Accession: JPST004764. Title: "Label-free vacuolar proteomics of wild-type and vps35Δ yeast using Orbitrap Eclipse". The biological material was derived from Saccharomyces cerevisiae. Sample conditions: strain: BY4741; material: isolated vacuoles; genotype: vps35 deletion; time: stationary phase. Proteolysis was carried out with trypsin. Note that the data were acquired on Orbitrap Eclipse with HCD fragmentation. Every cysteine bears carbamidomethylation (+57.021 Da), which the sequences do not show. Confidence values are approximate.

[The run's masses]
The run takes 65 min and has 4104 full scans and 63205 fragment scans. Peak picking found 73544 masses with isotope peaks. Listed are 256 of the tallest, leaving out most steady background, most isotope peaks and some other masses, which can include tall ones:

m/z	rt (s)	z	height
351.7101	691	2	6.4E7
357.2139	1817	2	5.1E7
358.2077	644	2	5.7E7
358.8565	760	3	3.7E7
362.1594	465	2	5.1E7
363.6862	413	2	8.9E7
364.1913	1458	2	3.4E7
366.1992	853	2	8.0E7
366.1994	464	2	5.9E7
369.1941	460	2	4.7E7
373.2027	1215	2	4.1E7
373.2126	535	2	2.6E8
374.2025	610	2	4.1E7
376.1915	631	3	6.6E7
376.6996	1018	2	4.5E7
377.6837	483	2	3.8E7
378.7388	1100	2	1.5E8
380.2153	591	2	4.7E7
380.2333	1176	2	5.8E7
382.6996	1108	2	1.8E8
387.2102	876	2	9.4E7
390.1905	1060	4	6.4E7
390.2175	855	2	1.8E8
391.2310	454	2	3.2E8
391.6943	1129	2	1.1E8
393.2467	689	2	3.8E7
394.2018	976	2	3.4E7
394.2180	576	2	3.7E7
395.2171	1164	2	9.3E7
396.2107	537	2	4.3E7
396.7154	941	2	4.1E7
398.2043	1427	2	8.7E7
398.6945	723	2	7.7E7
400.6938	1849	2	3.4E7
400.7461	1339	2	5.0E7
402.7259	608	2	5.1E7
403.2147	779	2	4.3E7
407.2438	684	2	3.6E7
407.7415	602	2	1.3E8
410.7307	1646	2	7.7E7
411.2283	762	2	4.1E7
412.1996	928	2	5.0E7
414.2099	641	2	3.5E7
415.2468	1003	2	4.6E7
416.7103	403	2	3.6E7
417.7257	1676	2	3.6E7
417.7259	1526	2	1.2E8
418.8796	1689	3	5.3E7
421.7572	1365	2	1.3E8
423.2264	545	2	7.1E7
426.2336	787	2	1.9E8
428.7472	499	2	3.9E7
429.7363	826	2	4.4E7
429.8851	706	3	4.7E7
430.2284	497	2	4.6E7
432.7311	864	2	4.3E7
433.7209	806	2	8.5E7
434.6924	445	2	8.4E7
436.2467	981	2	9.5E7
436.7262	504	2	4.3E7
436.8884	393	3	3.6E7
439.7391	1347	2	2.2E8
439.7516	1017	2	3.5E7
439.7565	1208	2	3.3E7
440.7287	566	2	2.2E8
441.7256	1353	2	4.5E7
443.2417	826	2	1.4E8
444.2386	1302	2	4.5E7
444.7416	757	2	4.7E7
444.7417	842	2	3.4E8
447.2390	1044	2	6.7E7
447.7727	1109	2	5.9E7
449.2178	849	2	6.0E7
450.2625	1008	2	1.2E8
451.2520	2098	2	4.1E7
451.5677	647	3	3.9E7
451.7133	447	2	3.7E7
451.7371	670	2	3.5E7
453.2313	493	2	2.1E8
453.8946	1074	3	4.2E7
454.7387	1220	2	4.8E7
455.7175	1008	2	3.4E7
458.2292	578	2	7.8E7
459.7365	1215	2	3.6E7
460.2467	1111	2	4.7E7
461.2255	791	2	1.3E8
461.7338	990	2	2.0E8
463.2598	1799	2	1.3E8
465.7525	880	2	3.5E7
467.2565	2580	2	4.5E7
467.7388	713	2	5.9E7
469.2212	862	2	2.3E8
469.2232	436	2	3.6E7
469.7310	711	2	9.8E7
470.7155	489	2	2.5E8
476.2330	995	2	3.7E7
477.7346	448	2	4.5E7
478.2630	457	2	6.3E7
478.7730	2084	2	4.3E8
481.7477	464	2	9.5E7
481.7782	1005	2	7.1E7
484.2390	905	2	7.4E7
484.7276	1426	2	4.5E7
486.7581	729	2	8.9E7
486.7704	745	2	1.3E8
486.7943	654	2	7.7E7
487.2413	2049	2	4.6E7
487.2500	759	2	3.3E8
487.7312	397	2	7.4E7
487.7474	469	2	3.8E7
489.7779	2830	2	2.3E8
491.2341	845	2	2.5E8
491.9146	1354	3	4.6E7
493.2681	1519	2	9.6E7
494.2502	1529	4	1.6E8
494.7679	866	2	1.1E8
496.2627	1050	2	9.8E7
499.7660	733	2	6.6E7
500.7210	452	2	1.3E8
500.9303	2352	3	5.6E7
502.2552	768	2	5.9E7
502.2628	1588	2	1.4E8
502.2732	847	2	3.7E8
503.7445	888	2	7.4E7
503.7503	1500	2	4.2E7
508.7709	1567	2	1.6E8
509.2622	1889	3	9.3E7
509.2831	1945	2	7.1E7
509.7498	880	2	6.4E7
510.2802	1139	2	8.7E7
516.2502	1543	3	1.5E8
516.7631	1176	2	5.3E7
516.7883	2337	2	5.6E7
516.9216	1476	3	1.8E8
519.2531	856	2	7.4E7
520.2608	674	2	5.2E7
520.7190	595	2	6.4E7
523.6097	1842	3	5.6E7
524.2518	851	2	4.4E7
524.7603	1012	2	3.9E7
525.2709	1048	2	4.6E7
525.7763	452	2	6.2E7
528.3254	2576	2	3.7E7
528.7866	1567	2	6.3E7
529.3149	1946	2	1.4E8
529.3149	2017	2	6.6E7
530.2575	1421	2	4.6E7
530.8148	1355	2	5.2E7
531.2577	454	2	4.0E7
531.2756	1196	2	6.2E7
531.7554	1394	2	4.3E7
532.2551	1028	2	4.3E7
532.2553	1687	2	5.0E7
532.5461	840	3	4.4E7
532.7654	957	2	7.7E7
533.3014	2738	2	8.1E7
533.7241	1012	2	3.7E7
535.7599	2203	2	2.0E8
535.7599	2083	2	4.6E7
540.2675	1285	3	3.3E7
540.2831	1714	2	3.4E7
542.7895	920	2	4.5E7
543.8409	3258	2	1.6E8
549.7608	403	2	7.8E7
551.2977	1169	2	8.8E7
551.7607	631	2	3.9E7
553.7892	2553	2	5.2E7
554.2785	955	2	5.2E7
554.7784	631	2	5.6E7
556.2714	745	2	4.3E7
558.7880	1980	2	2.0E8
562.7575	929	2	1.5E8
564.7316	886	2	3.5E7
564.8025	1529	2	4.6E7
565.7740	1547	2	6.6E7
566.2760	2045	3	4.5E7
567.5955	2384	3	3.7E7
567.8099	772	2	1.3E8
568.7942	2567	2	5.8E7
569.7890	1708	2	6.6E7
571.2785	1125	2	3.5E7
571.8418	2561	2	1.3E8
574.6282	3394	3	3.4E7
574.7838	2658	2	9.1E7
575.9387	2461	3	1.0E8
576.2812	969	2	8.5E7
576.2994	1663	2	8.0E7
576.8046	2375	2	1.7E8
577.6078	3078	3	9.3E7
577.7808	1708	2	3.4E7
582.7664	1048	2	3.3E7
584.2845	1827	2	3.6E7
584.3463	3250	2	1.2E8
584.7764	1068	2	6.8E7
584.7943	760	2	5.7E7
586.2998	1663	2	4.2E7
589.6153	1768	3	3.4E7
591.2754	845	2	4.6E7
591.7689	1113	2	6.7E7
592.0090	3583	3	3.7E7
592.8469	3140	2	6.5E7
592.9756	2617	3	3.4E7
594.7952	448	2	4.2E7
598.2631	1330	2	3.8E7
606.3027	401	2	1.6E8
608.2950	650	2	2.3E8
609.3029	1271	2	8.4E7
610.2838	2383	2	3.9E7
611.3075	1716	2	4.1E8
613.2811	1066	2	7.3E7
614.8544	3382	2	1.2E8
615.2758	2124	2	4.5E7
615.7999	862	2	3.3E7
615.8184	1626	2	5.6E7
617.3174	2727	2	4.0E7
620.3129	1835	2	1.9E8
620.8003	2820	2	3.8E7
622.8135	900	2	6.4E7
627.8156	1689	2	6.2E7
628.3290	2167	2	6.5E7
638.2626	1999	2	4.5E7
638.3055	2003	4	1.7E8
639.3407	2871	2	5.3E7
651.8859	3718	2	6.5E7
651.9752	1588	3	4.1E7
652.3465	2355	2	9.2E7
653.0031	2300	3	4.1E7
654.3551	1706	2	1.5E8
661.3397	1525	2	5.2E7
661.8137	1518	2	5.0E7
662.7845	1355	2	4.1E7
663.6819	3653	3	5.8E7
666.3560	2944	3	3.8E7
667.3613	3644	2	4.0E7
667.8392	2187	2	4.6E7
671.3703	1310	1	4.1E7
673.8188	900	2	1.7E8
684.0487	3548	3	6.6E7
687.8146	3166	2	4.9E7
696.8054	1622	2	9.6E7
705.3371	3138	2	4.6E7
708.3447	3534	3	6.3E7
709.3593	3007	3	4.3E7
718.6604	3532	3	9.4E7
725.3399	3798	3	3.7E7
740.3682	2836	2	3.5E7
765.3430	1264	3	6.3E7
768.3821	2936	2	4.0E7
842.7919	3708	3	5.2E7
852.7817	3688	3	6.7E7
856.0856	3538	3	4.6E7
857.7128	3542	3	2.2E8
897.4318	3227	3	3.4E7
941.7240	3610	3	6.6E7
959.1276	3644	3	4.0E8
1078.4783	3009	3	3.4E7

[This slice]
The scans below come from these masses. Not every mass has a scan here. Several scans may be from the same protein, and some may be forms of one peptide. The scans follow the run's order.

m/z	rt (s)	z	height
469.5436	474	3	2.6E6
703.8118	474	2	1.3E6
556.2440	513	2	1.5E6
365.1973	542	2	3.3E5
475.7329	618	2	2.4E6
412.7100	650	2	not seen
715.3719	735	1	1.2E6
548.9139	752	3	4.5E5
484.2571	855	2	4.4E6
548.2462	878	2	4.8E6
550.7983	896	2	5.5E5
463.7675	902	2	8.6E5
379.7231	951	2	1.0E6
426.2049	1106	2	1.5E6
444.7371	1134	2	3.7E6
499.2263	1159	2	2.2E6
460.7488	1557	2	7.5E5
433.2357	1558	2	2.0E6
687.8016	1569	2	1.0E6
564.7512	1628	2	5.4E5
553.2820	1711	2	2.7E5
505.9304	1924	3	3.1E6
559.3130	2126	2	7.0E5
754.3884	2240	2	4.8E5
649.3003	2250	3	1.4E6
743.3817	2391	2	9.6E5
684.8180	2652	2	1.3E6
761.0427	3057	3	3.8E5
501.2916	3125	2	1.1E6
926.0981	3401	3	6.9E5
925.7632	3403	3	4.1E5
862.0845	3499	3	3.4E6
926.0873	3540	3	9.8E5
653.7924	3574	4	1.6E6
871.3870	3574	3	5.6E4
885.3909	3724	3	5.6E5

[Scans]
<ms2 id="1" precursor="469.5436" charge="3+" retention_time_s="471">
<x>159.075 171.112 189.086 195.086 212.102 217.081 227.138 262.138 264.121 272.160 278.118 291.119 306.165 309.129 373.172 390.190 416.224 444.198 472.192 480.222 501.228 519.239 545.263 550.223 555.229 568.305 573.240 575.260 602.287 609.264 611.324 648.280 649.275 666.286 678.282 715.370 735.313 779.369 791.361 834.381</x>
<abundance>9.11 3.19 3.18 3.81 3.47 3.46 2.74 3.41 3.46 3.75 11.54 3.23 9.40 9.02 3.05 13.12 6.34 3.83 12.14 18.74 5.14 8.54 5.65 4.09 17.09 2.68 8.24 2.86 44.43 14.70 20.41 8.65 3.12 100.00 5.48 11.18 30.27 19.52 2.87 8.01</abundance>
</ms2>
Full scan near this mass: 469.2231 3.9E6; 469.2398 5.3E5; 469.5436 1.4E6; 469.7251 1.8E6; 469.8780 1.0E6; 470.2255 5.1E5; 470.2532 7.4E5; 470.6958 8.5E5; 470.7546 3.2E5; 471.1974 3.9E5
Likeliest peptide: HGNYTVSEEQDK
Probability correct: 99%
Protein: Manganese transporter SMF1 (SMF1, P38925)
Fragment ions: b2 = 195.086; y2 = 262.138; b5-H2O++ = 278.118; b3-H2O = 291.119; b3 = 309.129; y3-NH3 = 373.172; a4 = 444.198; b4 = 472.192; y4-H2O = 501.228; y4 = 519.239; b5-H2O = 555.229; b5 = 573.240; y5 = 648.280; y6 = 735.313; y7 = 834.381
Probable second peptide in the scan: SAIGEGM(ox)TR (2+), giving b2 = 159.075; b3 = 272.160; y4 = 480.222; y5 = 609.264; y6 = 666.286; y7 = 779.369

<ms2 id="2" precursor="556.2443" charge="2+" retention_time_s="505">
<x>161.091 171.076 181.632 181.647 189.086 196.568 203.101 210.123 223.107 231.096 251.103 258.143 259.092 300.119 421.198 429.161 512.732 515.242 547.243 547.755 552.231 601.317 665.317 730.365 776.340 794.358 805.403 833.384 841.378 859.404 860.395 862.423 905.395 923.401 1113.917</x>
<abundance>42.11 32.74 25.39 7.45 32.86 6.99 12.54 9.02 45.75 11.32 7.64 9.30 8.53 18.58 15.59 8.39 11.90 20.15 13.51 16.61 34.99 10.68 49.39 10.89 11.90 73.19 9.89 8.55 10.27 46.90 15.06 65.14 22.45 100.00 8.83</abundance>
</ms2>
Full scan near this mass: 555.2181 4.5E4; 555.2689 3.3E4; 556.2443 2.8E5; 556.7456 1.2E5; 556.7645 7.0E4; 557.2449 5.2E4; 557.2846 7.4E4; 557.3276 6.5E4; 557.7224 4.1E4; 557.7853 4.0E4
Likeliest peptide: STEEIM(ox)EEK
Probability correct: 99%
Protein: Manganese transporter SMF1 (SMF1, P38925)
Fragment ions: a2 = 161.091; b2-H2O = 171.076; b2 = 189.086; int. TE-CO = 203.101; int. TE = 231.096; y2-H2O = 258.143; int. EE = 259.092; b3-H2O = 300.119; b4-H2O = 429.161; y8++ = 512.732; precursor-H2O++ = 547.243; y4 = 552.231; y5-CH4SO = 601.317; y5 = 665.317; y6-H2O = 776.340; y6 = 794.358; y7-CH4SO = 859.404; y7-H2O = 905.395; y7 = 923.401

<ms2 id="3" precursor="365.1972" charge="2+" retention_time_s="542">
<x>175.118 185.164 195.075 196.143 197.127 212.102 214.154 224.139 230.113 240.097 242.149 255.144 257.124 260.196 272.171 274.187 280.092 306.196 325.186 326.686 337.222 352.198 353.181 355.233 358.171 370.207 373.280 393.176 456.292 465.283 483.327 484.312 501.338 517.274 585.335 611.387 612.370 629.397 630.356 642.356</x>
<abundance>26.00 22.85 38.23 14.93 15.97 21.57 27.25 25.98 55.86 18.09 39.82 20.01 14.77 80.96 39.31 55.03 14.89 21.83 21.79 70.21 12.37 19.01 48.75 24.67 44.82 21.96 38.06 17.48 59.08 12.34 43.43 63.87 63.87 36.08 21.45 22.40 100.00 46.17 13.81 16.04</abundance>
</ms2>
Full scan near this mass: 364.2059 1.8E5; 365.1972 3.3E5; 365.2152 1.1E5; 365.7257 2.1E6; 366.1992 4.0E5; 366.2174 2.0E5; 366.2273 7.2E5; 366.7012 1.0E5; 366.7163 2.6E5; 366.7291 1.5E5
Likeliest peptide: SGEAIPR
Probability correct: 90%
Protein: Vacuolar protein sorting-associated protein 72 (VPS72, Q03388)
Fragment ions: y1 = 175.118; y2-NH3 = 255.144; y2 = 272.171; y4 = 456.292; y5 = 585.335; y6 = 642.356

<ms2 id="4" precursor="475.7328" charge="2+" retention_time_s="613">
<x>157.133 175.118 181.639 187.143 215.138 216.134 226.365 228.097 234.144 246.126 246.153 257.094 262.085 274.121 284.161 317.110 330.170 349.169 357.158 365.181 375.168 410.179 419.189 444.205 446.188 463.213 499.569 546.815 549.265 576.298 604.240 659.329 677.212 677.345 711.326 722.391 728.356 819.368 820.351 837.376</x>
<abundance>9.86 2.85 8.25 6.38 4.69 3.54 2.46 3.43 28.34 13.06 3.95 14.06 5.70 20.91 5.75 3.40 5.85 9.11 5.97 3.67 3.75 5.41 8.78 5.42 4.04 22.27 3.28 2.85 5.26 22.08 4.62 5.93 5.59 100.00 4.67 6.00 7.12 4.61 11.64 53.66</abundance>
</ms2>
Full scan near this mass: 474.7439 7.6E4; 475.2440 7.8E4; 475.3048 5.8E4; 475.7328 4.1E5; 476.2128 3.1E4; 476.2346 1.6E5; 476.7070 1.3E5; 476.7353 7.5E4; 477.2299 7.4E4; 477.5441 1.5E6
Likeliest peptide: LCTLNDSK
Probability correct: 99%
Protein: Nucleoporin SEH1 (SEH1, P53011)
Fragment ions: int. TL-CO = 187.143; int. TL = 215.138; y2-H2O = 216.134; y2 = 234.144; a2 = 246.126; int. CT = 262.085; b2 = 274.121; int. NDS = 317.110; y6-H2O++ = 330.170; y3 = 349.169; b3-H2O = 357.158; b3 = 375.168; y7++ = 419.189; int. TLND = 444.205; y4-NH3 = 446.188; y4 = 463.213; y5 = 576.298; y6-H2O = 659.329; y6 = 677.345; y7-H2O = 819.368; y7-NH3 = 820.351; y7 = 837.376

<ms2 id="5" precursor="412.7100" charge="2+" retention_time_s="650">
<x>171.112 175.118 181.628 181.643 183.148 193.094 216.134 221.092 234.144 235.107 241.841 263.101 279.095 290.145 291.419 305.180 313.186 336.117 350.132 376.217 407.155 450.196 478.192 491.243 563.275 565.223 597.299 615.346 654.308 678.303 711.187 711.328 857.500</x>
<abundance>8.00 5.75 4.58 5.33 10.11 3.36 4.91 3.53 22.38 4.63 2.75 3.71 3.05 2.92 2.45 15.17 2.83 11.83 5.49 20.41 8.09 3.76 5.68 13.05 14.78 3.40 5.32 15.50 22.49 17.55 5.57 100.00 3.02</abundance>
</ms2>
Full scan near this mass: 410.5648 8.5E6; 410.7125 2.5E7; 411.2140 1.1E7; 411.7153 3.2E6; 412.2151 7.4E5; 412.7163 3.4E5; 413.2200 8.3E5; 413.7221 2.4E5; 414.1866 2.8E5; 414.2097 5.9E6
Likeliest peptide: IGYDAASK
Probability correct: 99%
Protein: Fumarate hydratase, mitochondrial (FUM1, P08417)
Fragment ions: b2 = 171.112; int. GY-CO = 193.094; y2-H2O = 216.134; int. GY = 221.092; y2 = 234.144; int. YD = 279.095; y3 = 305.180; int. GYD = 336.117; int. YDA = 350.132; y4 = 376.217; int. GYDA = 407.155; y5 = 491.243; y6 = 654.308; b7 = 678.303; y7 = 711.328

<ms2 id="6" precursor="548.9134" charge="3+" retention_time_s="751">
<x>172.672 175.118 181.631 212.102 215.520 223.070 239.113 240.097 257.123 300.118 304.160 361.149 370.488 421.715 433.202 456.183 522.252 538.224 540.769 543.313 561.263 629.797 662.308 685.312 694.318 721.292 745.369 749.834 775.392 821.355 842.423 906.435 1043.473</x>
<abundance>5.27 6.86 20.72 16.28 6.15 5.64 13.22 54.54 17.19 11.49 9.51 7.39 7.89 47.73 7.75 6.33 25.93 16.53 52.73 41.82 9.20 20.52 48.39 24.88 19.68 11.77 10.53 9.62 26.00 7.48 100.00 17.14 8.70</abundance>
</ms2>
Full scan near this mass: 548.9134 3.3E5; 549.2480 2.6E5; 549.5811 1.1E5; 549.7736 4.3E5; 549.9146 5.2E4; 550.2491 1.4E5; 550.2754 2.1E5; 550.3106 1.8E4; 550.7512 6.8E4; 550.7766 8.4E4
Likeliest peptide: EQESQHMLTQEER
Probability correct: 99%
Protein: Vacuolar protein sorting-associated protein 72 (VPS72, Q03388)
Fragment ions: y1 = 175.118; b2-H2O = 240.097; y2 = 304.160; b6-H2O++ = 361.149; y3 = 433.202; y8++ = 522.252; y4 = 561.263; y10++ = 629.797; y5 = 662.308; y11-H2O++ = 685.312; y11++ = 694.318; b6-H2O = 721.292; y12-NH3++ = 749.834; y6 = 775.392; y7 = 906.435

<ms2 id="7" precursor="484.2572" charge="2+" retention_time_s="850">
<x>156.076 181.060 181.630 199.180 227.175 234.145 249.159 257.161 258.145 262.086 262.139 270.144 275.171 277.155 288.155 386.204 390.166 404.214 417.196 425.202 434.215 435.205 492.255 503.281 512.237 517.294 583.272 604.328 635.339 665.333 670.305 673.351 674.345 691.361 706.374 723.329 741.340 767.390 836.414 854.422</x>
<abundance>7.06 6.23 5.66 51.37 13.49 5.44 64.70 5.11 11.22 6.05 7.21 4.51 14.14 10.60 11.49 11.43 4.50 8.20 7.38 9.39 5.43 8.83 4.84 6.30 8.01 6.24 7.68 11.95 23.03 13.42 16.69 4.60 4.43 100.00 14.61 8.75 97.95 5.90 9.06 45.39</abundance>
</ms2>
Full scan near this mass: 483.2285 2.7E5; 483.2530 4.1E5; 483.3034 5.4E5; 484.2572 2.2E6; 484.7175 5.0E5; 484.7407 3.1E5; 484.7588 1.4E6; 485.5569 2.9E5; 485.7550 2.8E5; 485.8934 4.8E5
Likeliest peptide: IIASASYDK
Probability correct: 99%
Protein: Nucleoporin SEH1 (SEH1, P53011)
Fragment ions: a2 = 199.180; b2 = 227.175; y2 = 262.139; y3 = 425.202; y4 = 512.237; y5 = 583.272; y6 = 670.305; b7 = 706.374; y7-H2O = 723.329; y7 = 741.340; y8-H2O = 836.414; y8 = 854.422
Probable second peptide in the scan: LYSSIEQK (2+), giving y2 = 275.171; b2 = 277.155; y3 = 404.214; y4 = 517.294; y5 = 604.328; y6 = 691.361

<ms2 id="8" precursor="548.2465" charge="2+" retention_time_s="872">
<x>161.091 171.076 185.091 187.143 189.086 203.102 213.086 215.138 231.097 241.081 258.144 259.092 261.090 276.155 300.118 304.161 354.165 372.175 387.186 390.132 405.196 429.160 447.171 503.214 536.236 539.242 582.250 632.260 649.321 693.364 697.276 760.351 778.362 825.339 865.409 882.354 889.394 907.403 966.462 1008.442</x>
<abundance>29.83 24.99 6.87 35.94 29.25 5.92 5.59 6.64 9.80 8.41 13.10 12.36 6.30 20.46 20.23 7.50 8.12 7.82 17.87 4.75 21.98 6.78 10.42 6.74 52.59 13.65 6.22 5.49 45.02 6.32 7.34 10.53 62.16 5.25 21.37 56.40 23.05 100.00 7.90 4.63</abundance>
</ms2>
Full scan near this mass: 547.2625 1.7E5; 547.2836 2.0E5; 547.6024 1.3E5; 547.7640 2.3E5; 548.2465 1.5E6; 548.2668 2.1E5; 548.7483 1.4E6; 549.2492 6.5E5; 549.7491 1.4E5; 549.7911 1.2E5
Compared with scan 2, this peptide measures about 16.00 Da lighter. Shared peaks include scan 2's b2. Moved by the same mass: that scan's y4 to 536.236, y5 to 649.321, y6 to 778.362, y7 to 907.403.
Likeliest peptide: STEEIMEEK
Probability correct: 99%
Protein: Manganese transporter SMF1 (SMF1, P38925)
Fragment ions: a2 = 161.091; b2-H2O = 171.076; b2 = 189.086; int. TE-CO = 203.102; int. TE-H2O = 213.086; int. TE = 231.097; int. EE-H2O = 241.081; y2-H2O = 258.144; int. EE = 259.092; int. ME = 261.090; y2 = 276.155; b3-H2O = 300.118; int. EEI-H2O = 354.165; int. EEI = 372.175; y3-H2O = 387.186; int. MEE = 390.132; y3 = 405.196; b4-H2O = 429.160; b4 = 447.171; int. EEIM = 503.214; y4 = 536.236; precursor-H2O++ = 539.242; y5 = 649.321; y6-H2O = 760.351; y6 = 778.362; y7-H2O = 889.394; y7 = 907.403; y8 = 1008.442
Probable second peptide in the scan: TLGQDYDER (2+), giving b2 = 215.138; y2 = 304.161; y4 = 582.250; y5 = 697.276; y6 = 825.339; y7 = 882.354

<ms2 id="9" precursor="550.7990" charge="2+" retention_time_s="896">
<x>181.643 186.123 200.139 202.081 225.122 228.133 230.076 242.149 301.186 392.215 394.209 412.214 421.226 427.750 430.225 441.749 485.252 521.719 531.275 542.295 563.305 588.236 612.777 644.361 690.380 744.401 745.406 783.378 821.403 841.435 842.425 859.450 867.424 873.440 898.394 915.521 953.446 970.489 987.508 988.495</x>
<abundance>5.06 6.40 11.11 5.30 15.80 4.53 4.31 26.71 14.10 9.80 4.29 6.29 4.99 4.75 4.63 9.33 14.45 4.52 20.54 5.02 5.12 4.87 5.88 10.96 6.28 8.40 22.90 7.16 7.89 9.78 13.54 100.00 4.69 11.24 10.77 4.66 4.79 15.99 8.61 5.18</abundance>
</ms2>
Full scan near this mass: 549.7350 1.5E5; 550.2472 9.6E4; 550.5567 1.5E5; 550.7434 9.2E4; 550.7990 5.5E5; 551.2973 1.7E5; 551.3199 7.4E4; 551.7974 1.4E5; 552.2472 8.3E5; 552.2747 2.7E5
Likeliest peptide: LQNTITEGPK
Probability correct: 99%
Protein: Partitioning protein REP2 (REP2, P03872)
Fragment ions: b2-NH3 = 225.122; b2 = 242.149; y3 = 301.186; y4-H2O = 412.214; y8-H2O++ = 421.226; y4 = 430.225; y9-H2O++ = 485.252; y5 = 531.275; y6 = 644.361; y7 = 745.406; b7-NH3 = 783.378; y8-H2O = 841.435; y8-NH3 = 842.425; y8 = 859.450; y9-NH3 = 970.489; y9 = 987.508

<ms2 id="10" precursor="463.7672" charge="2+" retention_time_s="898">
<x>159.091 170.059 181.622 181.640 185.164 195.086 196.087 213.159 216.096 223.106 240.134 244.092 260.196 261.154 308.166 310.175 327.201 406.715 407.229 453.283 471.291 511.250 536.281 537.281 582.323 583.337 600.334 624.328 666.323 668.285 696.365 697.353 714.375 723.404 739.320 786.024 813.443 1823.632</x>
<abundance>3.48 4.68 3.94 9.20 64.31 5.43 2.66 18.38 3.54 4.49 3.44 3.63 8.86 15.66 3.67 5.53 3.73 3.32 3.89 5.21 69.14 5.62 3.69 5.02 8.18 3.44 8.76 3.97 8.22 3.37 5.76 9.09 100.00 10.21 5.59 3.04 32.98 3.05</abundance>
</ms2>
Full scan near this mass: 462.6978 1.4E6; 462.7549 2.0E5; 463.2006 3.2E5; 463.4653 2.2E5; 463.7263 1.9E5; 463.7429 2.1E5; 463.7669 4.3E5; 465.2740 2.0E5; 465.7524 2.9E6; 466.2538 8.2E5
Likeliest peptide: IVNEPLGGK
Probability correct: 99%
Protein: Glucan 1,3-beta-glucosidase 2 (EXG2, P52911)
Fragment ions: a2 = 185.164; b2 = 213.159; int. NE-CO = 216.096; int. NE = 244.092; y3 = 261.154; b3-NH3 = 310.175; b3 = 327.201; y8++ = 407.229; y5 = 471.291; y6-H2O = 582.323; y6 = 600.334; y7-H2O = 696.365; y7-NH3 = 697.353; y7 = 714.375; b7 = 723.404; y8 = 813.443

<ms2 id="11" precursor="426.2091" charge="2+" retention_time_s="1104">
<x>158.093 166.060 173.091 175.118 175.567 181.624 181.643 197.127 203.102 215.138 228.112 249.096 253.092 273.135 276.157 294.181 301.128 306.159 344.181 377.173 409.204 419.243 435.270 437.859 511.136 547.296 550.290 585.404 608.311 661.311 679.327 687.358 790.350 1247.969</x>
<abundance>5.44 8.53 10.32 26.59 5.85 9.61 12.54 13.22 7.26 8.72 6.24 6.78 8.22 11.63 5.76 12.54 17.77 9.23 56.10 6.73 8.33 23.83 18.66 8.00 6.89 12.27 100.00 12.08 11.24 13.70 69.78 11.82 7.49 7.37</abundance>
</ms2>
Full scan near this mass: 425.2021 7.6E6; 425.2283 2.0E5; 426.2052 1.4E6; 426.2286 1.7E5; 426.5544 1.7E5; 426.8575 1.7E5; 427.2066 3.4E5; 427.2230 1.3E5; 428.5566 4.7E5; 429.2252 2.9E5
Likeliest peptide: ATEMLMR
Probability correct: 99%
Protein: Partitioning protein REP2 (REP2, P03872)
Fragment ions: y1-NH3 = 158.093; b2 = 173.091; y1 = 175.118; y2 = 306.159; y3 = 419.243; y4 = 550.290; y5-H2O = 661.311; y5 = 679.327

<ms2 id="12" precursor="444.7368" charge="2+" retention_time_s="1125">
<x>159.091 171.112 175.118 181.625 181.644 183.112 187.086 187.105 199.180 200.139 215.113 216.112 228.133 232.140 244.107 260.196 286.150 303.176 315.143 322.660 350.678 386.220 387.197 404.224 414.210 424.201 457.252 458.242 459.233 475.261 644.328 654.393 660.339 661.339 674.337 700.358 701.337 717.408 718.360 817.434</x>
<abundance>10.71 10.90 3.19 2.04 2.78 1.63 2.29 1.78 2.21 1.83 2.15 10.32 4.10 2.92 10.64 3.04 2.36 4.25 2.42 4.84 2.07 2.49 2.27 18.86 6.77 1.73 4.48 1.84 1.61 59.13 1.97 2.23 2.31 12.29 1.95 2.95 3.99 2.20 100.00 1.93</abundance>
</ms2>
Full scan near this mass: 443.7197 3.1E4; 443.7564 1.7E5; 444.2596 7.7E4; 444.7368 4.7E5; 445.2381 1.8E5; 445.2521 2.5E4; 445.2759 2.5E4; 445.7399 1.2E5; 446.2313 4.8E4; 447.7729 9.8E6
Likeliest peptide: AVGWATAGR
Probability correct: 99%
Protein: Fatty acid elongase 1 (ELO1, P39540)
Fragment ions: imm. W = 159.091; b2 = 171.112; y1 = 175.118; a3 = 200.139; y2-NH3 = 215.113; int. GW-CO = 216.112; b3 = 228.133; y2 = 232.140; int. GW = 244.107; y3-NH3 = 286.150; y3 = 303.176; int. GWA = 315.143; y6-NH3++ = 322.660; y7-H2O++ = 350.678; a4 = 386.220; y4-NH3 = 387.197; y4 = 404.224; b4 = 414.210; y5-H2O = 457.252; y5 = 475.261; y6 = 661.339; y7-NH3 = 701.337; y7 = 718.360; y8 = 817.434

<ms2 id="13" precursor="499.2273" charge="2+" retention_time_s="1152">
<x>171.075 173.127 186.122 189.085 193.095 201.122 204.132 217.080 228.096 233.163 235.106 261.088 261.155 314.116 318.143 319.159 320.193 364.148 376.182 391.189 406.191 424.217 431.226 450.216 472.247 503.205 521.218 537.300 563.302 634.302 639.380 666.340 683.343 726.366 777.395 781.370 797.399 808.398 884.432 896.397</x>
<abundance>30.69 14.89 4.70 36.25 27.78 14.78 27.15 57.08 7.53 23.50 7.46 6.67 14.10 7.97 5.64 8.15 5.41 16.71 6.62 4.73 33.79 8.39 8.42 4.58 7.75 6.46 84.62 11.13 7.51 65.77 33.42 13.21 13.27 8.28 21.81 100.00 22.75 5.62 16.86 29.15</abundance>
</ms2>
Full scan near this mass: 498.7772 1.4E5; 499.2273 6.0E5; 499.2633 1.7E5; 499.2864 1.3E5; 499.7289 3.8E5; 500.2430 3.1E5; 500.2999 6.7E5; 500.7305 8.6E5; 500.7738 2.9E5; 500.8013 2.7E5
Likeliest peptide: TDFIDSDGK
Probability correct: 99%
Protein: Cell wall integrity sensor MID2 (MID2, P36027) (or a close relative)
Fragment ions: y2-H2O = 186.122; a2 = 189.085; y2 = 204.132; b2 = 217.080; y3 = 319.159; b3 = 364.148; int. DFI = 376.182; y7++ = 391.189; y4 = 406.191; y5-H2O = 503.205; y5 = 521.218; y6 = 634.302; y7 = 781.370; y8 = 896.397
Probable second peptide in the scan: LSAYLESSK (2+), giving b2 = 201.122; y4 = 450.216; y5 = 563.302; y6 = 726.366; y7 = 797.399; y8 = 884.432

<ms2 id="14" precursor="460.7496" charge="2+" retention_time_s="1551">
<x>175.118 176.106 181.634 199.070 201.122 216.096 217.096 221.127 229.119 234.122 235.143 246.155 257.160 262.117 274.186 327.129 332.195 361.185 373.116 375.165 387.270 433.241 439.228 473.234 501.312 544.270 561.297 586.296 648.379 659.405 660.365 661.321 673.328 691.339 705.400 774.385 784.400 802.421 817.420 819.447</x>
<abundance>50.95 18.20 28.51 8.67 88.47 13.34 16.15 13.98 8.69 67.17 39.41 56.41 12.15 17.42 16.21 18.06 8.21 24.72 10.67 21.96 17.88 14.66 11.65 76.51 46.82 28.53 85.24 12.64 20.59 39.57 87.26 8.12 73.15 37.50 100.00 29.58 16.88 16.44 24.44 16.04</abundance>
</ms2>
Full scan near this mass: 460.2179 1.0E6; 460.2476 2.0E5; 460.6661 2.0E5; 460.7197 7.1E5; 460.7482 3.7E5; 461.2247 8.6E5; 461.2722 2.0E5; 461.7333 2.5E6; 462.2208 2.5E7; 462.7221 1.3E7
Likeliest peptide: TNGFNLVR
Probability correct: 99%
Protein: Glucan 1,3-beta-glucosidase 2 (EXG2, P52911)
Fragment ions: y1 = 175.118; b2-NH3 = 199.070; b2 = 216.096; y2-NH3 = 257.160; y2 = 274.186; y3 = 387.270; y4 = 501.312; y5 = 648.379; y6 = 705.400; y7-NH3 = 802.421; y7 = 819.447

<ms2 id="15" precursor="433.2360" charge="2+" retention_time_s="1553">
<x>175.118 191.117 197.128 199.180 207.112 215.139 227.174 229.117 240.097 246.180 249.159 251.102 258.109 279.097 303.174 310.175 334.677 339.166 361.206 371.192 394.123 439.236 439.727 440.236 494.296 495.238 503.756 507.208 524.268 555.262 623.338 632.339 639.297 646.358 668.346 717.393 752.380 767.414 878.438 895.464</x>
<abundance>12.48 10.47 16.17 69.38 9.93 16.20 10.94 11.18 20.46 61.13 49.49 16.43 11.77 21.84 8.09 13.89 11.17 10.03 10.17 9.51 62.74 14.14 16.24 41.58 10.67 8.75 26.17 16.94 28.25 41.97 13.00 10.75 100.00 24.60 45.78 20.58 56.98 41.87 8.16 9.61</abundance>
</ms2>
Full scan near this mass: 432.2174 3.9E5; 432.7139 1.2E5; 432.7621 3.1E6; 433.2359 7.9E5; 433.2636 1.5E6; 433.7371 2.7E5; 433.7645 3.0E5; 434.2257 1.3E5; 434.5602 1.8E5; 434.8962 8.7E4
Likeliest peptide: LLDYDVK
Probability correct: 98%
Protein: Manganese transporter SMF1 (SMF1, P38925)
Fragment ions: a2 = 199.180; b2 = 227.174; y2 = 246.180; y3 = 361.206; int. DYD = 394.123; int. LDYD = 507.208; y4 = 524.268; y5 = 639.297; y6 = 752.380

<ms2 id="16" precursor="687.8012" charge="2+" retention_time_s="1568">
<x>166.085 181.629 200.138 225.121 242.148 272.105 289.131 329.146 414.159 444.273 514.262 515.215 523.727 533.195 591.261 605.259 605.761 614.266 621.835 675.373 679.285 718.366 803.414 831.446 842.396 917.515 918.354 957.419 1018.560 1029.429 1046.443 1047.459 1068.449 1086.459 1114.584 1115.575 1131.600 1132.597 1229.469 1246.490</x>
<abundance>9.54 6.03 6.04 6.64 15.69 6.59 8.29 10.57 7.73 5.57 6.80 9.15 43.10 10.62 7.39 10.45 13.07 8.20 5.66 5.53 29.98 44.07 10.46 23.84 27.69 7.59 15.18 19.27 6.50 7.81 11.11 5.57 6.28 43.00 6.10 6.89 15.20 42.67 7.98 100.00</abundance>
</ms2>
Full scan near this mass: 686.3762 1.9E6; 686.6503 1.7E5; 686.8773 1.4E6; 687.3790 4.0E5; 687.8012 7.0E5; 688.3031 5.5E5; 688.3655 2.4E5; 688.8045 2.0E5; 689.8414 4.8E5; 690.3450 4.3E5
Likeliest peptide: no reliable match

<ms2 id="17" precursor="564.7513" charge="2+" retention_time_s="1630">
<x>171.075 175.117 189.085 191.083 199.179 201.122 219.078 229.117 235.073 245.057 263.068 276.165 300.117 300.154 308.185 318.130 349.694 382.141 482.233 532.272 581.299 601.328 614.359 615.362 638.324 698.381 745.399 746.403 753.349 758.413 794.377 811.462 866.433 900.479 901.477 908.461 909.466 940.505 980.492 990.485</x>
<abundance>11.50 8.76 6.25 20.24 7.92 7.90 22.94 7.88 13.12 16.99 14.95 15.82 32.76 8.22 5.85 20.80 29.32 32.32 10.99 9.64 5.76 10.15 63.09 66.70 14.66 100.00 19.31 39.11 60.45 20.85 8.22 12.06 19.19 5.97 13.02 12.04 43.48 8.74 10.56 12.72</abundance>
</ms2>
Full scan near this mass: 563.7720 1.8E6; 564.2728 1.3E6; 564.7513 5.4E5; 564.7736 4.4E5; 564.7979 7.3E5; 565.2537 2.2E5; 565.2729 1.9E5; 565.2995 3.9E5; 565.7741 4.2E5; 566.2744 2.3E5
Likeliest peptide: none found
Part of the spectrum fits: STELPPIDTR (2+), giving y1 = 175.117; b2 = 189.085; y2 = 276.165; b3 = 318.130; y5 = 601.328; y6 = 698.381; y7 = 811.462; y8 = 940.505

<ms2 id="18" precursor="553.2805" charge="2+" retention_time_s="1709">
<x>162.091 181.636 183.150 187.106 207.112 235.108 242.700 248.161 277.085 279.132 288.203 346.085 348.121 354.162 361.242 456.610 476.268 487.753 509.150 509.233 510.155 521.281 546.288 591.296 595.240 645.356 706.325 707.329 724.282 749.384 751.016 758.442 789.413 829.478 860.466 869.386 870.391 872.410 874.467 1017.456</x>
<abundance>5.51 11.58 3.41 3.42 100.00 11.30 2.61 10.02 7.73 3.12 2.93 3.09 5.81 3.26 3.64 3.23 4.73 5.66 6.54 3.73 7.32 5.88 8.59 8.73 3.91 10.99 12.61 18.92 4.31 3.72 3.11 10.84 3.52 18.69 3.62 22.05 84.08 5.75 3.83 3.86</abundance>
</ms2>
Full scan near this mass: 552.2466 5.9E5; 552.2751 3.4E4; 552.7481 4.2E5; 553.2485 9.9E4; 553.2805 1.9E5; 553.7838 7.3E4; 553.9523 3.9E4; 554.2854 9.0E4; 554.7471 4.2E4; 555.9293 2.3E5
Likeliest peptide: M(ox)EALVEEIR
Probability correct: 90%
Protein: Benzil reductase ((S)-benzoin forming) IRC24 (IRC24, P40580)
Fragment ions: b2 = 277.085; y2 = 288.203; b3 = 348.121; precursor-CH4SO++ = 521.281; y4 = 546.288; y5 = 645.356; y6 = 758.442; y7 = 829.478

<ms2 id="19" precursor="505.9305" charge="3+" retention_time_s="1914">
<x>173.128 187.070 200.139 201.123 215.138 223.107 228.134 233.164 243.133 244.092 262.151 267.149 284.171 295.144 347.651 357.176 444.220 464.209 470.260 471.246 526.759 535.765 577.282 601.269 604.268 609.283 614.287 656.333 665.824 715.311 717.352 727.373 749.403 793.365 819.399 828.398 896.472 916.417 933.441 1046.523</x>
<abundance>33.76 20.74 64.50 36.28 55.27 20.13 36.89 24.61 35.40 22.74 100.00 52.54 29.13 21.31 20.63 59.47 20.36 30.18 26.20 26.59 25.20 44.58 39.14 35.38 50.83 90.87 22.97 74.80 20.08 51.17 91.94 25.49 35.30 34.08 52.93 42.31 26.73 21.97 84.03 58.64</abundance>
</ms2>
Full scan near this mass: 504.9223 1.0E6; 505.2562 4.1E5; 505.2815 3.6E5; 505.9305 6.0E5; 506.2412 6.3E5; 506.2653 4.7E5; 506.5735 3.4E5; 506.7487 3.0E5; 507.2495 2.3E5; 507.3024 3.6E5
Likeliest peptide: IENIINYGDSIHK
Probability correct: 99%
Protein: Glucan 1,3-beta-glucosidase 2 (EXG2, P52911)
Fragment ions: a2 = 215.138; b2 = 243.133; y2 = 284.171; b3 = 357.176; b4 = 470.260; y6 = 656.333; y7 = 819.399; y8-NH3 = 916.417; y8 = 933.441; y9 = 1046.523
Probable second peptide in the scan: ADIM(ox)ELLNHSDSR (3+), giving b2 = 187.070; y2 = 262.151; y4 = 464.209; y5 = 601.269; y6 = 715.311; y7 = 828.398

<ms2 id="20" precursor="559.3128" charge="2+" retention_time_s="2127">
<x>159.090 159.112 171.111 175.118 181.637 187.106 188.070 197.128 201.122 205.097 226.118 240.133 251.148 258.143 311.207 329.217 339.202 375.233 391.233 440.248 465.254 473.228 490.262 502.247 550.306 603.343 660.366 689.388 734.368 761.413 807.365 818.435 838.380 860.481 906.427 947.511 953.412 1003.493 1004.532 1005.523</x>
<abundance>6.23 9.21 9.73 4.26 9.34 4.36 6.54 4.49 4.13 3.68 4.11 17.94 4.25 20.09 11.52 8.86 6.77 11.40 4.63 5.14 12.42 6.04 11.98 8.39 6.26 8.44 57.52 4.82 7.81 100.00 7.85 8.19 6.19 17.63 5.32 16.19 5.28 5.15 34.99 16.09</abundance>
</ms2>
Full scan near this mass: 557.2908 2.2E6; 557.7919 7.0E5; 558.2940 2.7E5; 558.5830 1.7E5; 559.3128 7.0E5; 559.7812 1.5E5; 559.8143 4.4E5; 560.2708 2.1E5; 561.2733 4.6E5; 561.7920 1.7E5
Likeliest peptide: LGSVTGLDLSR
Probability correct: 99%
Protein: Manganese transporter SMF1 (SMF1, P38925)
Fragment ions: int. SV-CO = 159.112; b2 = 171.111; y1 = 175.118; int. SV = 187.106; int. VT = 201.122; b3-H2O = 240.133; b3 = 258.143; b4-H2O = 339.202; y3 = 375.233; b5-H2O = 440.248; y9-H2O++ = 465.254; y4-NH3 = 473.228; y4 = 490.262; precursor-H2O++ = 550.306; y5 = 603.343; y6 = 660.366; y7 = 761.413; y8 = 860.481; y9 = 947.511; y10 = 1004.532

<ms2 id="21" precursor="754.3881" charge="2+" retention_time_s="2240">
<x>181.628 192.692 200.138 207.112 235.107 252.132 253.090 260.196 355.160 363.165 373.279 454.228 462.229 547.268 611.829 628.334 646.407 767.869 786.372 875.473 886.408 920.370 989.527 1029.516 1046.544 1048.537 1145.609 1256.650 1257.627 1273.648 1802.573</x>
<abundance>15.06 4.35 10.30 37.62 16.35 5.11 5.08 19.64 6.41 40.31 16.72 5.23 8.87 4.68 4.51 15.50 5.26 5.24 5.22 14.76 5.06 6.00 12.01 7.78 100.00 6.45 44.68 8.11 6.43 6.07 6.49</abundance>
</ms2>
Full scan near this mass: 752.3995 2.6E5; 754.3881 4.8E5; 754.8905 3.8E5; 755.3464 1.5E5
Likeliest peptide: SFQVGNNDSSVILK
Probability correct: 99%
Protein: U3 small nucleolar RNA-associated protein 8 (UTP8, P53276)
Fragment ions: a2 = 207.112; b2 = 235.107; y2 = 260.196; b3 = 363.165; y3 = 373.279; b4 = 462.229; y12-H2O++ = 628.334; y6 = 646.407; y8 = 875.473; y9 = 989.527; y10-NH3 = 1029.516; y10 = 1046.544; y11 = 1145.609; y12-NH3 = 1256.650

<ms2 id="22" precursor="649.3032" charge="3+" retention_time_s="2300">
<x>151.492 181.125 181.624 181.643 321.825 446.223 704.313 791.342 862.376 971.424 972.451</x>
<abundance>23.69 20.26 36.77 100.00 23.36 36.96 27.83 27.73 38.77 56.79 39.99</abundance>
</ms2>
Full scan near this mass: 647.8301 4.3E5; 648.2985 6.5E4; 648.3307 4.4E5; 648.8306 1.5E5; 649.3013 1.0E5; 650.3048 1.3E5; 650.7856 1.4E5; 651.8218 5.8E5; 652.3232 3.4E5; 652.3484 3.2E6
Likeliest peptide: AALNHFAMDIASEEPSDK
Probability correct: 90%
Protein: Benzil reductase ((S)-benzoin forming) IRC24 (IRC24, P40580)
Fragment ions: y4 = 446.223; y6 = 704.313; y7 = 791.342; y8 = 862.376; b9 = 971.424

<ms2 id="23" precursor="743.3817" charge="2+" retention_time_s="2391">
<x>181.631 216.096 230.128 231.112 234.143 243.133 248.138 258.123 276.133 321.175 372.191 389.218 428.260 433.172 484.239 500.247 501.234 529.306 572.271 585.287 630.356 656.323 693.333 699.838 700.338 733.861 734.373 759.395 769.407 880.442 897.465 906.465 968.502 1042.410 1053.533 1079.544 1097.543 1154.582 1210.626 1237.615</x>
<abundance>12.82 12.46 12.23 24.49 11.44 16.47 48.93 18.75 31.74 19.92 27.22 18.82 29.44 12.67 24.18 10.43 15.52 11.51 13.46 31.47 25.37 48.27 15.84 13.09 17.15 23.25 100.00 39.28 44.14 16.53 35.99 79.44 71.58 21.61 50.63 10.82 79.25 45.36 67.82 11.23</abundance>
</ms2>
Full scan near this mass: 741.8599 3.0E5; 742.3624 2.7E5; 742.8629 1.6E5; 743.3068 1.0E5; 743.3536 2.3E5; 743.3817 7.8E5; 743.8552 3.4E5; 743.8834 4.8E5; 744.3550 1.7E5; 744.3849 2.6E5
Likeliest peptide: QFIEAQLATYSSK
Probability correct: 99%
Protein: Glucan 1,3-beta-glucosidase 2 (EXG2, P52911)
Fragment ions: y2 = 234.143; int. IE = 243.133; a2 = 248.138; b2-H2O = 258.123; b2 = 276.133; y3 = 321.175; b3-NH3 = 372.191; b3 = 389.218; y4 = 484.239; b4-H2O = 500.247; b4-NH3 = 501.234; b5-NH3 = 572.271; y5 = 585.287; y6 = 656.323; precursor-H2O++ = 734.373; y7 = 769.407; y8-NH3 = 880.442; y8 = 897.465; y9 = 968.502; y10 = 1097.543; y11 = 1210.626
Probable second peptide in the scan: SPM(ox)TFFETTPVGR (2+), giving y4 = 428.260; b4 = 433.172; y5 = 529.306; y6 = 630.356; y7 = 759.395; y8 = 906.465; y9 = 1053.533; y10 = 1154.582

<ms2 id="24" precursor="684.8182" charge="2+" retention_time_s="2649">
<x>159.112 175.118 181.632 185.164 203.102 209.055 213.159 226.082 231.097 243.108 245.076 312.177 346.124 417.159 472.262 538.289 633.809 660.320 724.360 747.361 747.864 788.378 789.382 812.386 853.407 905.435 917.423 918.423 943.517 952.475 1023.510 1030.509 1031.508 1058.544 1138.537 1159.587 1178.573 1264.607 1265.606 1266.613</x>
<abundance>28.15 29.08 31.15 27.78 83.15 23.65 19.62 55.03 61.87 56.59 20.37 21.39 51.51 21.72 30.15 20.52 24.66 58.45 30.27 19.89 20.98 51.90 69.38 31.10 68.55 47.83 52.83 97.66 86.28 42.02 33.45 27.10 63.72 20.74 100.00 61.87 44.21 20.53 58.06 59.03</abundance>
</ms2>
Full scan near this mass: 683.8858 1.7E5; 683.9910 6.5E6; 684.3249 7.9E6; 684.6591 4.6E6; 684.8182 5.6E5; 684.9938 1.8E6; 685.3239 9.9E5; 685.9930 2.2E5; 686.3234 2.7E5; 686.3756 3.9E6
Likeliest peptide: TEDAVEWDYLK
Probability correct: 99%
Protein: Glucan 1,3-beta-glucosidase 2 (EXG2, P52911)
Fragment ions: a2 = 203.102; b2 = 231.097; b3 = 346.124; b4 = 417.159; y4 = 538.289; y5 = 724.360; y6 = 853.407; y7 = 952.475; y8 = 1023.510; y9 = 1138.537
Probable second peptide in the scan: NQSVEDLSFLEQGYQHR (3+), giving y1 = 175.118; b2 = 243.108; y2 = 312.177; y5 = 660.320; y6 = 788.378; y7 = 917.423; y8 = 1030.509; y10 = 1264.607

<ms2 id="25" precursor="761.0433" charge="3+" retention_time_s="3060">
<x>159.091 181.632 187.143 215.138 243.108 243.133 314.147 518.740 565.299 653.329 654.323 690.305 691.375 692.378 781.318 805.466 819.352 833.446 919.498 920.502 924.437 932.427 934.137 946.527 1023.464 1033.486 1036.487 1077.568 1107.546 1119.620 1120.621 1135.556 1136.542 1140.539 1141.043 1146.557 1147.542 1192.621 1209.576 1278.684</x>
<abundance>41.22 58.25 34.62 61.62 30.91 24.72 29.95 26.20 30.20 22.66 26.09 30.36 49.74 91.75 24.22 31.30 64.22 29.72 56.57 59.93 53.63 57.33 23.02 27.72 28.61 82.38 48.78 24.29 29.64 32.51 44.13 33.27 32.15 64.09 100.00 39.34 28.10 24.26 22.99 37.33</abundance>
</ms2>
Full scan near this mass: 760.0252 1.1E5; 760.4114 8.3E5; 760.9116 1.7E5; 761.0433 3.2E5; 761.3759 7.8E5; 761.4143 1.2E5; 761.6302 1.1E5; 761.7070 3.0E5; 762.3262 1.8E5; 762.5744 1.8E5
Likeliest peptide: MPHTLNLDNVLTLENNEADK
Probability correct: 90%
Protein: 3-oxoacyl-[acyl-carrier-protein] synthase homolog (CEM1, P39525)
Fragment ions: b9++ = 518.740; y6 = 690.305; y7 = 819.352; y8 = 932.427; y9 = 1033.486; b9 = 1036.487; b10 = 1135.556; y10 = 1146.557

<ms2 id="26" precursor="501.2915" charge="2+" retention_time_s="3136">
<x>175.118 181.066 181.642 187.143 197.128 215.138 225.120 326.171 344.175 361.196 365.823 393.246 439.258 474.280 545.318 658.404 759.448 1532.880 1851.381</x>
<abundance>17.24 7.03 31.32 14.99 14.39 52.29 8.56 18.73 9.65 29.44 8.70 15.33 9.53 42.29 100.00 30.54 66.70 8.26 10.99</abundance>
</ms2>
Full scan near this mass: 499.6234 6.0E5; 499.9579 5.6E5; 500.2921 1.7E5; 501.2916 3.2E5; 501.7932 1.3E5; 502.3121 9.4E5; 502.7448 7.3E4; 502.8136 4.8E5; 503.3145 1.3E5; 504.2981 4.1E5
Likeliest peptide: ELTLAIWR
Probability correct: 99%
Protein: Glucan 1,3-beta-glucosidase 2 (EXG2, P52911)
Fragment ions: y1 = 175.118; a2 = 215.138; b2-H2O = 225.120; b3-H2O = 326.171; y2 = 361.196; b4-H2O = 439.258; y3 = 474.280; y4 = 545.318; y5 = 658.404; y6 = 759.448

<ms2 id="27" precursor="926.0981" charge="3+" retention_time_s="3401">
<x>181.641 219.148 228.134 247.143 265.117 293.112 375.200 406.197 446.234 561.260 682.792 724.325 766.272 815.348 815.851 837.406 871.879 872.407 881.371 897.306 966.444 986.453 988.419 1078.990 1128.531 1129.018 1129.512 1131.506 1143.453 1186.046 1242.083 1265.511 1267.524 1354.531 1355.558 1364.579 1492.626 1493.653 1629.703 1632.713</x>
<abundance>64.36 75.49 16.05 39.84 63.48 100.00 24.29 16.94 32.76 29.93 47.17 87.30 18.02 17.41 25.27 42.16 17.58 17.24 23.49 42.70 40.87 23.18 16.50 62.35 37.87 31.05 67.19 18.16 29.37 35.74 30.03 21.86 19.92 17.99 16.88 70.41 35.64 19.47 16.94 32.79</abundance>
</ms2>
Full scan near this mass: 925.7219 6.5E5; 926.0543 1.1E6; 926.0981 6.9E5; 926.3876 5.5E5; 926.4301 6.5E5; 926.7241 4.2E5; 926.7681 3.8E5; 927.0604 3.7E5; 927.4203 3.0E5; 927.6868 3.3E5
Likeliest peptide: YELNVWLDLHGAPGSQNGFDNSGER with an M+1 precursor
Probability correct: 90%
Protein: Glucan 1,3-beta-glucosidase 2 (EXG2, P52911)
Fragment ions: a2 = 265.117; b2 = 293.112; b3 = 406.197; y13++ = 682.792; y16++ = 815.348; y16++ isotope = 815.851; y17++ = 871.879; y8 = 881.371; y20++ = 1078.990; y21++ = 1128.531; y23++ = 1242.083; y12 = 1267.524; y13 = 1364.579; y15 = 1492.626; y16 = 1629.703

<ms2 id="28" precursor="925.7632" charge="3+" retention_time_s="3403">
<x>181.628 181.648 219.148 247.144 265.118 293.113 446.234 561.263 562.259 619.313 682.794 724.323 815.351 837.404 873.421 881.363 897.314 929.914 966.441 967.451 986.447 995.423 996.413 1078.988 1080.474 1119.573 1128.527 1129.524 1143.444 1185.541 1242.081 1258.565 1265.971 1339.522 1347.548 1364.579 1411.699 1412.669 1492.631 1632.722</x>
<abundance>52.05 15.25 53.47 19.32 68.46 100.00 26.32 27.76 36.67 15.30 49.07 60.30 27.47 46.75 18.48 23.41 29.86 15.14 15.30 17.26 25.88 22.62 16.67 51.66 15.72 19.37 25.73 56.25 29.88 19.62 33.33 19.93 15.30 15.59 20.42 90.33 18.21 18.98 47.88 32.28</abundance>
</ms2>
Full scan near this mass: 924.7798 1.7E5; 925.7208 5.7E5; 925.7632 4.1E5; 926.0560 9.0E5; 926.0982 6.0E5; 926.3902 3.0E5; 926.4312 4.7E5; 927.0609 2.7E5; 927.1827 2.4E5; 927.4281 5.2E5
Likeliest peptide: YELNVWLDLHGAPGSQNGFDNSGER
Probability correct: 90%
Protein: Glucan 1,3-beta-glucosidase 2 (EXG2, P52911)
Fragment ions: a2 = 265.118; b2 = 293.113; y5 = 562.259; b5 = 619.313; y13++ = 682.794; y16++ = 815.351; y8 = 881.363; b18-H2O++ = 967.451; y9 = 995.423; y20++ = 1078.988; y21++ = 1128.527; y22++ = 1185.541; y23++ = 1242.081; y13-NH3 = 1347.548; y13 = 1364.579; b12 = 1411.699; y15 = 1492.631

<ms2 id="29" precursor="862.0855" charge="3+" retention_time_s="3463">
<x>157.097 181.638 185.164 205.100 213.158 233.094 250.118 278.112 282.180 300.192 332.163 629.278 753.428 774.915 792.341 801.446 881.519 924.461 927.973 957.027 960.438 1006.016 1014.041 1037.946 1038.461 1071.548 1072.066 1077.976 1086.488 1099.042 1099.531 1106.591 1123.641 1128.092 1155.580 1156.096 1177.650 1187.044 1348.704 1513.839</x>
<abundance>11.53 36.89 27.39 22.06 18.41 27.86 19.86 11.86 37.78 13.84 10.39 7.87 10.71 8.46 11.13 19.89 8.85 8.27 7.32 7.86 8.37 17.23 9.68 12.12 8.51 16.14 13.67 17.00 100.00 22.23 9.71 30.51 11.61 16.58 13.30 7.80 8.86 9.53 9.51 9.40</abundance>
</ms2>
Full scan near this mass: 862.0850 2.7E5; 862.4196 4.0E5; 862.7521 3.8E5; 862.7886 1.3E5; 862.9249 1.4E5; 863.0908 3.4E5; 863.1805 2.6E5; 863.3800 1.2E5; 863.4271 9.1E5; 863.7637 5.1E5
Likeliest peptide: VLSIPPANHLQSDFCLSWCPSR
Probability correct: 60%
Protein: Nucleoporin SEH1 (SEH1, P53011), if the peptide is right
Fragment ions: a2 = 185.164; b2 = 213.158; b3-H2O = 282.180; b3 = 300.192; y6 = 792.341; y17++ = 1037.946; y18-NH3++ = 1077.976; y18++ = 1086.488

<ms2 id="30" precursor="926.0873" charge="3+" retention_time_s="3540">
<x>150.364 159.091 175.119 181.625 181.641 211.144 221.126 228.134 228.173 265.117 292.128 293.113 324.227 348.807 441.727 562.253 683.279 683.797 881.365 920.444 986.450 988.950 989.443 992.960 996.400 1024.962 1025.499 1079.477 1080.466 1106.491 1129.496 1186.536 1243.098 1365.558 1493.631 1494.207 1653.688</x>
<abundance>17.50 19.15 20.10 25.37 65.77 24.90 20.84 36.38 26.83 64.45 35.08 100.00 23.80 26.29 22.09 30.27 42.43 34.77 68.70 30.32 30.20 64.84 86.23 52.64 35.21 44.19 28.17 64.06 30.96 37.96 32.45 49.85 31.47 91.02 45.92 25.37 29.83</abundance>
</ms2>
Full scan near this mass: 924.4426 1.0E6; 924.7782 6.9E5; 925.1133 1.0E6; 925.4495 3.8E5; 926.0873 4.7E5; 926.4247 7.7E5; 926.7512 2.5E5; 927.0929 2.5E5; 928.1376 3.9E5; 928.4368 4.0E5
Relative to scan 28, the neutral mass is about 0.97 Da heavier. Shared peaks include scan 28's b2, y5 and y8. Shifted by that mass, divided by the ion's charge: that scan's y9 to 996.400, y13 to 1365.558, y13++ to 683.279, y15 to 1493.631, y20++ to 1079.477.
Likeliest peptide: YELNVWLDLHGAPGSQN(deam)GFDNSGER
Probability correct: 90%
Protein: Glucan 1,3-beta-glucosidase 2 (EXG2, P52911)
Fragment ions: imm. W = 159.091; y1 = 175.119; int. LN = 228.134; a2 = 265.117; b2 = 293.113; y5 = 562.253; y13++ = 683.279; y8 = 881.365; y19++ = 986.450; y9 = 996.400; y20++ = 1079.477; y13 = 1365.558; y15 = 1493.631

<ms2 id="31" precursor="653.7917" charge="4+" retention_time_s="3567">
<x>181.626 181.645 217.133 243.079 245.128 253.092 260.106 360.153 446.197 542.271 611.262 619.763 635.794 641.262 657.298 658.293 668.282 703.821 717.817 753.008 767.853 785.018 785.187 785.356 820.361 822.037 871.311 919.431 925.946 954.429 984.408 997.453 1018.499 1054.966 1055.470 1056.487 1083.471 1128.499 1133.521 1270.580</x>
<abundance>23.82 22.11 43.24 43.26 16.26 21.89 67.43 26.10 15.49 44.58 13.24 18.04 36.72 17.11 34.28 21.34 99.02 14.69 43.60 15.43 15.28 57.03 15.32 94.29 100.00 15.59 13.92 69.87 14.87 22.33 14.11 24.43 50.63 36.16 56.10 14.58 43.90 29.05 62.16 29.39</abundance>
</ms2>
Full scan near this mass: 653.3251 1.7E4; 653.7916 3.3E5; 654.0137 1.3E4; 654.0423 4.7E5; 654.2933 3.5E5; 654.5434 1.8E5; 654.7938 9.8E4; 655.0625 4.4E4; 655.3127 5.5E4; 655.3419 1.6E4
Likeliest peptide: MQPFDSGHDDLVHDVVYDFYGR
Probability correct: 99%
Protein: Nucleoporin SEH1 (SEH1, P53011)
Fragment ions: int. PF-CO = 217.133; b2-NH3 = 243.079; int. PF = 245.128; int. HD = 253.092; b2 = 260.106; int. PFD = 360.153; y4 = 542.271; y10++ = 635.794; int. PFDSGH = 641.262; y5 = 657.298; y20+++ = 785.018; y20+++ isotope = 785.356; y6 = 820.361; y7 = 919.431; y17++ = 997.453; y8 = 1018.499; y18++ = 1054.966; y18++ isotope = 1055.470; y19++ = 1128.499; y9 = 1133.521; y10 = 1270.580

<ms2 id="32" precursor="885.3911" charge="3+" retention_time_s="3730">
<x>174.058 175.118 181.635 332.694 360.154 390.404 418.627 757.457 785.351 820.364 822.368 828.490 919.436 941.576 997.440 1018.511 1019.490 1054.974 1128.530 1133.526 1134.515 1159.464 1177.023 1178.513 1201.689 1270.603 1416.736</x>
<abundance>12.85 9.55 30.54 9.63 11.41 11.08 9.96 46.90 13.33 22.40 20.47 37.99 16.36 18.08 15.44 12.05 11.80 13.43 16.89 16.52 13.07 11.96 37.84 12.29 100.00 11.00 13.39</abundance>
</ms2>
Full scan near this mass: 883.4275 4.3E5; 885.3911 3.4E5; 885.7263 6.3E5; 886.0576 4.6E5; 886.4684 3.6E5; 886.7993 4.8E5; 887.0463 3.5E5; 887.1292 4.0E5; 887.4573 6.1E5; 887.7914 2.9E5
Against scan 31, the neutral mass is about 42.01 Da heavier. Shared peaks include scan 31's y6, y7, y8, y9, y10, y17++ and y18++.
Likeliest peptide: (ac)-MQPFDSGHDDLVHDVVYDFYGR
Probability correct: 90%
Protein: Nucleoporin SEH1 (SEH1, P53011)
Fragment ions: b1 = 174.058; y1 = 175.118; int. PFD = 360.154; y6 = 820.364; y7 = 919.436; y17++ = 997.440; y8 = 1018.511; y18++ = 1054.974; y9 = 1133.526; y20++ = 1177.023; y10 = 1270.603

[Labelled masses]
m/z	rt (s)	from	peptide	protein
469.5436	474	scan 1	HGNYTVSEEQDK	SMF1
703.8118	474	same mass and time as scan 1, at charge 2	HGNYTVSEEQDK	SMF1
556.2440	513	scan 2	STEEIM(ox)EEK	SMF1
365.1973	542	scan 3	SGEAIPR	VPS72
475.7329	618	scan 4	LCTLNDSK	SEH1
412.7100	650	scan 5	IGYDAASK	FUM1
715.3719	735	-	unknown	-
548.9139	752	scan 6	EQESQHMLTQEER	VPS72
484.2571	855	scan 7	IIASASYDK	SEH1
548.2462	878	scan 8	STEEIMEEK	SMF1
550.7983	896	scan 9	LQNTITEGPK	REP2
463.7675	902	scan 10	IVNEPLGGK	EXG2
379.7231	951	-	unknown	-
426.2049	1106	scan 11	ATEMLMR	REP2
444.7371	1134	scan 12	AVGWATAGR	ELO1
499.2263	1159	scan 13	TDFIDSDGK	MID2 (or a close relative)
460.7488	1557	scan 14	TNGFNLVR	EXG2
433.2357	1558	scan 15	LLDYDVK	SMF1
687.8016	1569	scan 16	unknown	-
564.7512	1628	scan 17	unknown	-
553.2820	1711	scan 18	M(ox)EALVEEIR	IRC24
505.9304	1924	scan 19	IENIINYGDSIHK	EXG2
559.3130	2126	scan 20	LGSVTGLDLSR	SMF1
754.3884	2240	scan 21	SFQVGNNDSSVILK	UTP8
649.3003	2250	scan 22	AALNHFAMDIASEEPSDK	IRC24
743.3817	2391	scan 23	QFIEAQLATYSSK	EXG2
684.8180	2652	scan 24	TEDAVEWDYLK	EXG2
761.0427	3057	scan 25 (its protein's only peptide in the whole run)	MPHTLNLDNVLTLENNEADK	CEM1 (rests on one peptide)
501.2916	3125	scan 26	ELTLAIWR	EXG2
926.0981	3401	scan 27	YELNVWLDLHGAPGSQNGFDNSGER with an M+1 precursor	EXG2
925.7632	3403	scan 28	YELNVWLDLHGAPGSQNGFDNSGER	EXG2
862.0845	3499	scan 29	VLSIPPANHLQSDFCLSWCPSR (uncertain)	SEH1, if the peptide is right
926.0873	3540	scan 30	YELNVWLDLHGAPGSQN(deam)GFDNSGER	EXG2
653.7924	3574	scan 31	MQPFDSGHDDLVHDVVYDFYGR	SEH1
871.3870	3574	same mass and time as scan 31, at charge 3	MQPFDSGHDDLVHDVVYDFYGR	SEH1
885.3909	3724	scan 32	(ac)-MQPFDSGHDDLVHDVVYDFYGR	SEH1

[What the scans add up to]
- Scans 1, 2, 8, 15 and 20: 4 peptides of Manganese transporter SMF1 (SMF1, P38925). These scans cover residues 131-141, 291-309 and 315-323 of its 575 residues.
- Scans 3 and 6: 2 peptides of Vacuolar protein sorting-associated protein 72 (VPS72, Q03388). These scans cover residues 167-173 and 229-241 of its 795 residues.
- Scans 4, 7, 31 and 32: 3 peptides of Nucleoporin SEH1 (SEH1, P53011). These scans cover residues 1-22, 71-79 and 101-108 of its 349 residues. Scan 29 may belong here too.
- Scans 9 and 11: 2 peptides of Partitioning protein REP2 (REP2, P03872). These scans cover residues 151-157 and 263-272 of its 296 residues.
- Scans 10, 14, 19, 23, 24, 26, 27, 28 and 30: 7 peptides of Glucan 1,3-beta-glucosidase 2 (EXG2, P52911). These scans cover residues 130-137, 184-208, 224-231, 251-259, 351-363, 434-446 and 457-467 of its 562 residues.
- Scans 18 and 22: 2 peptides of Benzil reductase ((S)-benzoin forming) IRC24 (IRC24, P40580). These scans cover residues 66-74 and 162-179 of its 263 residues.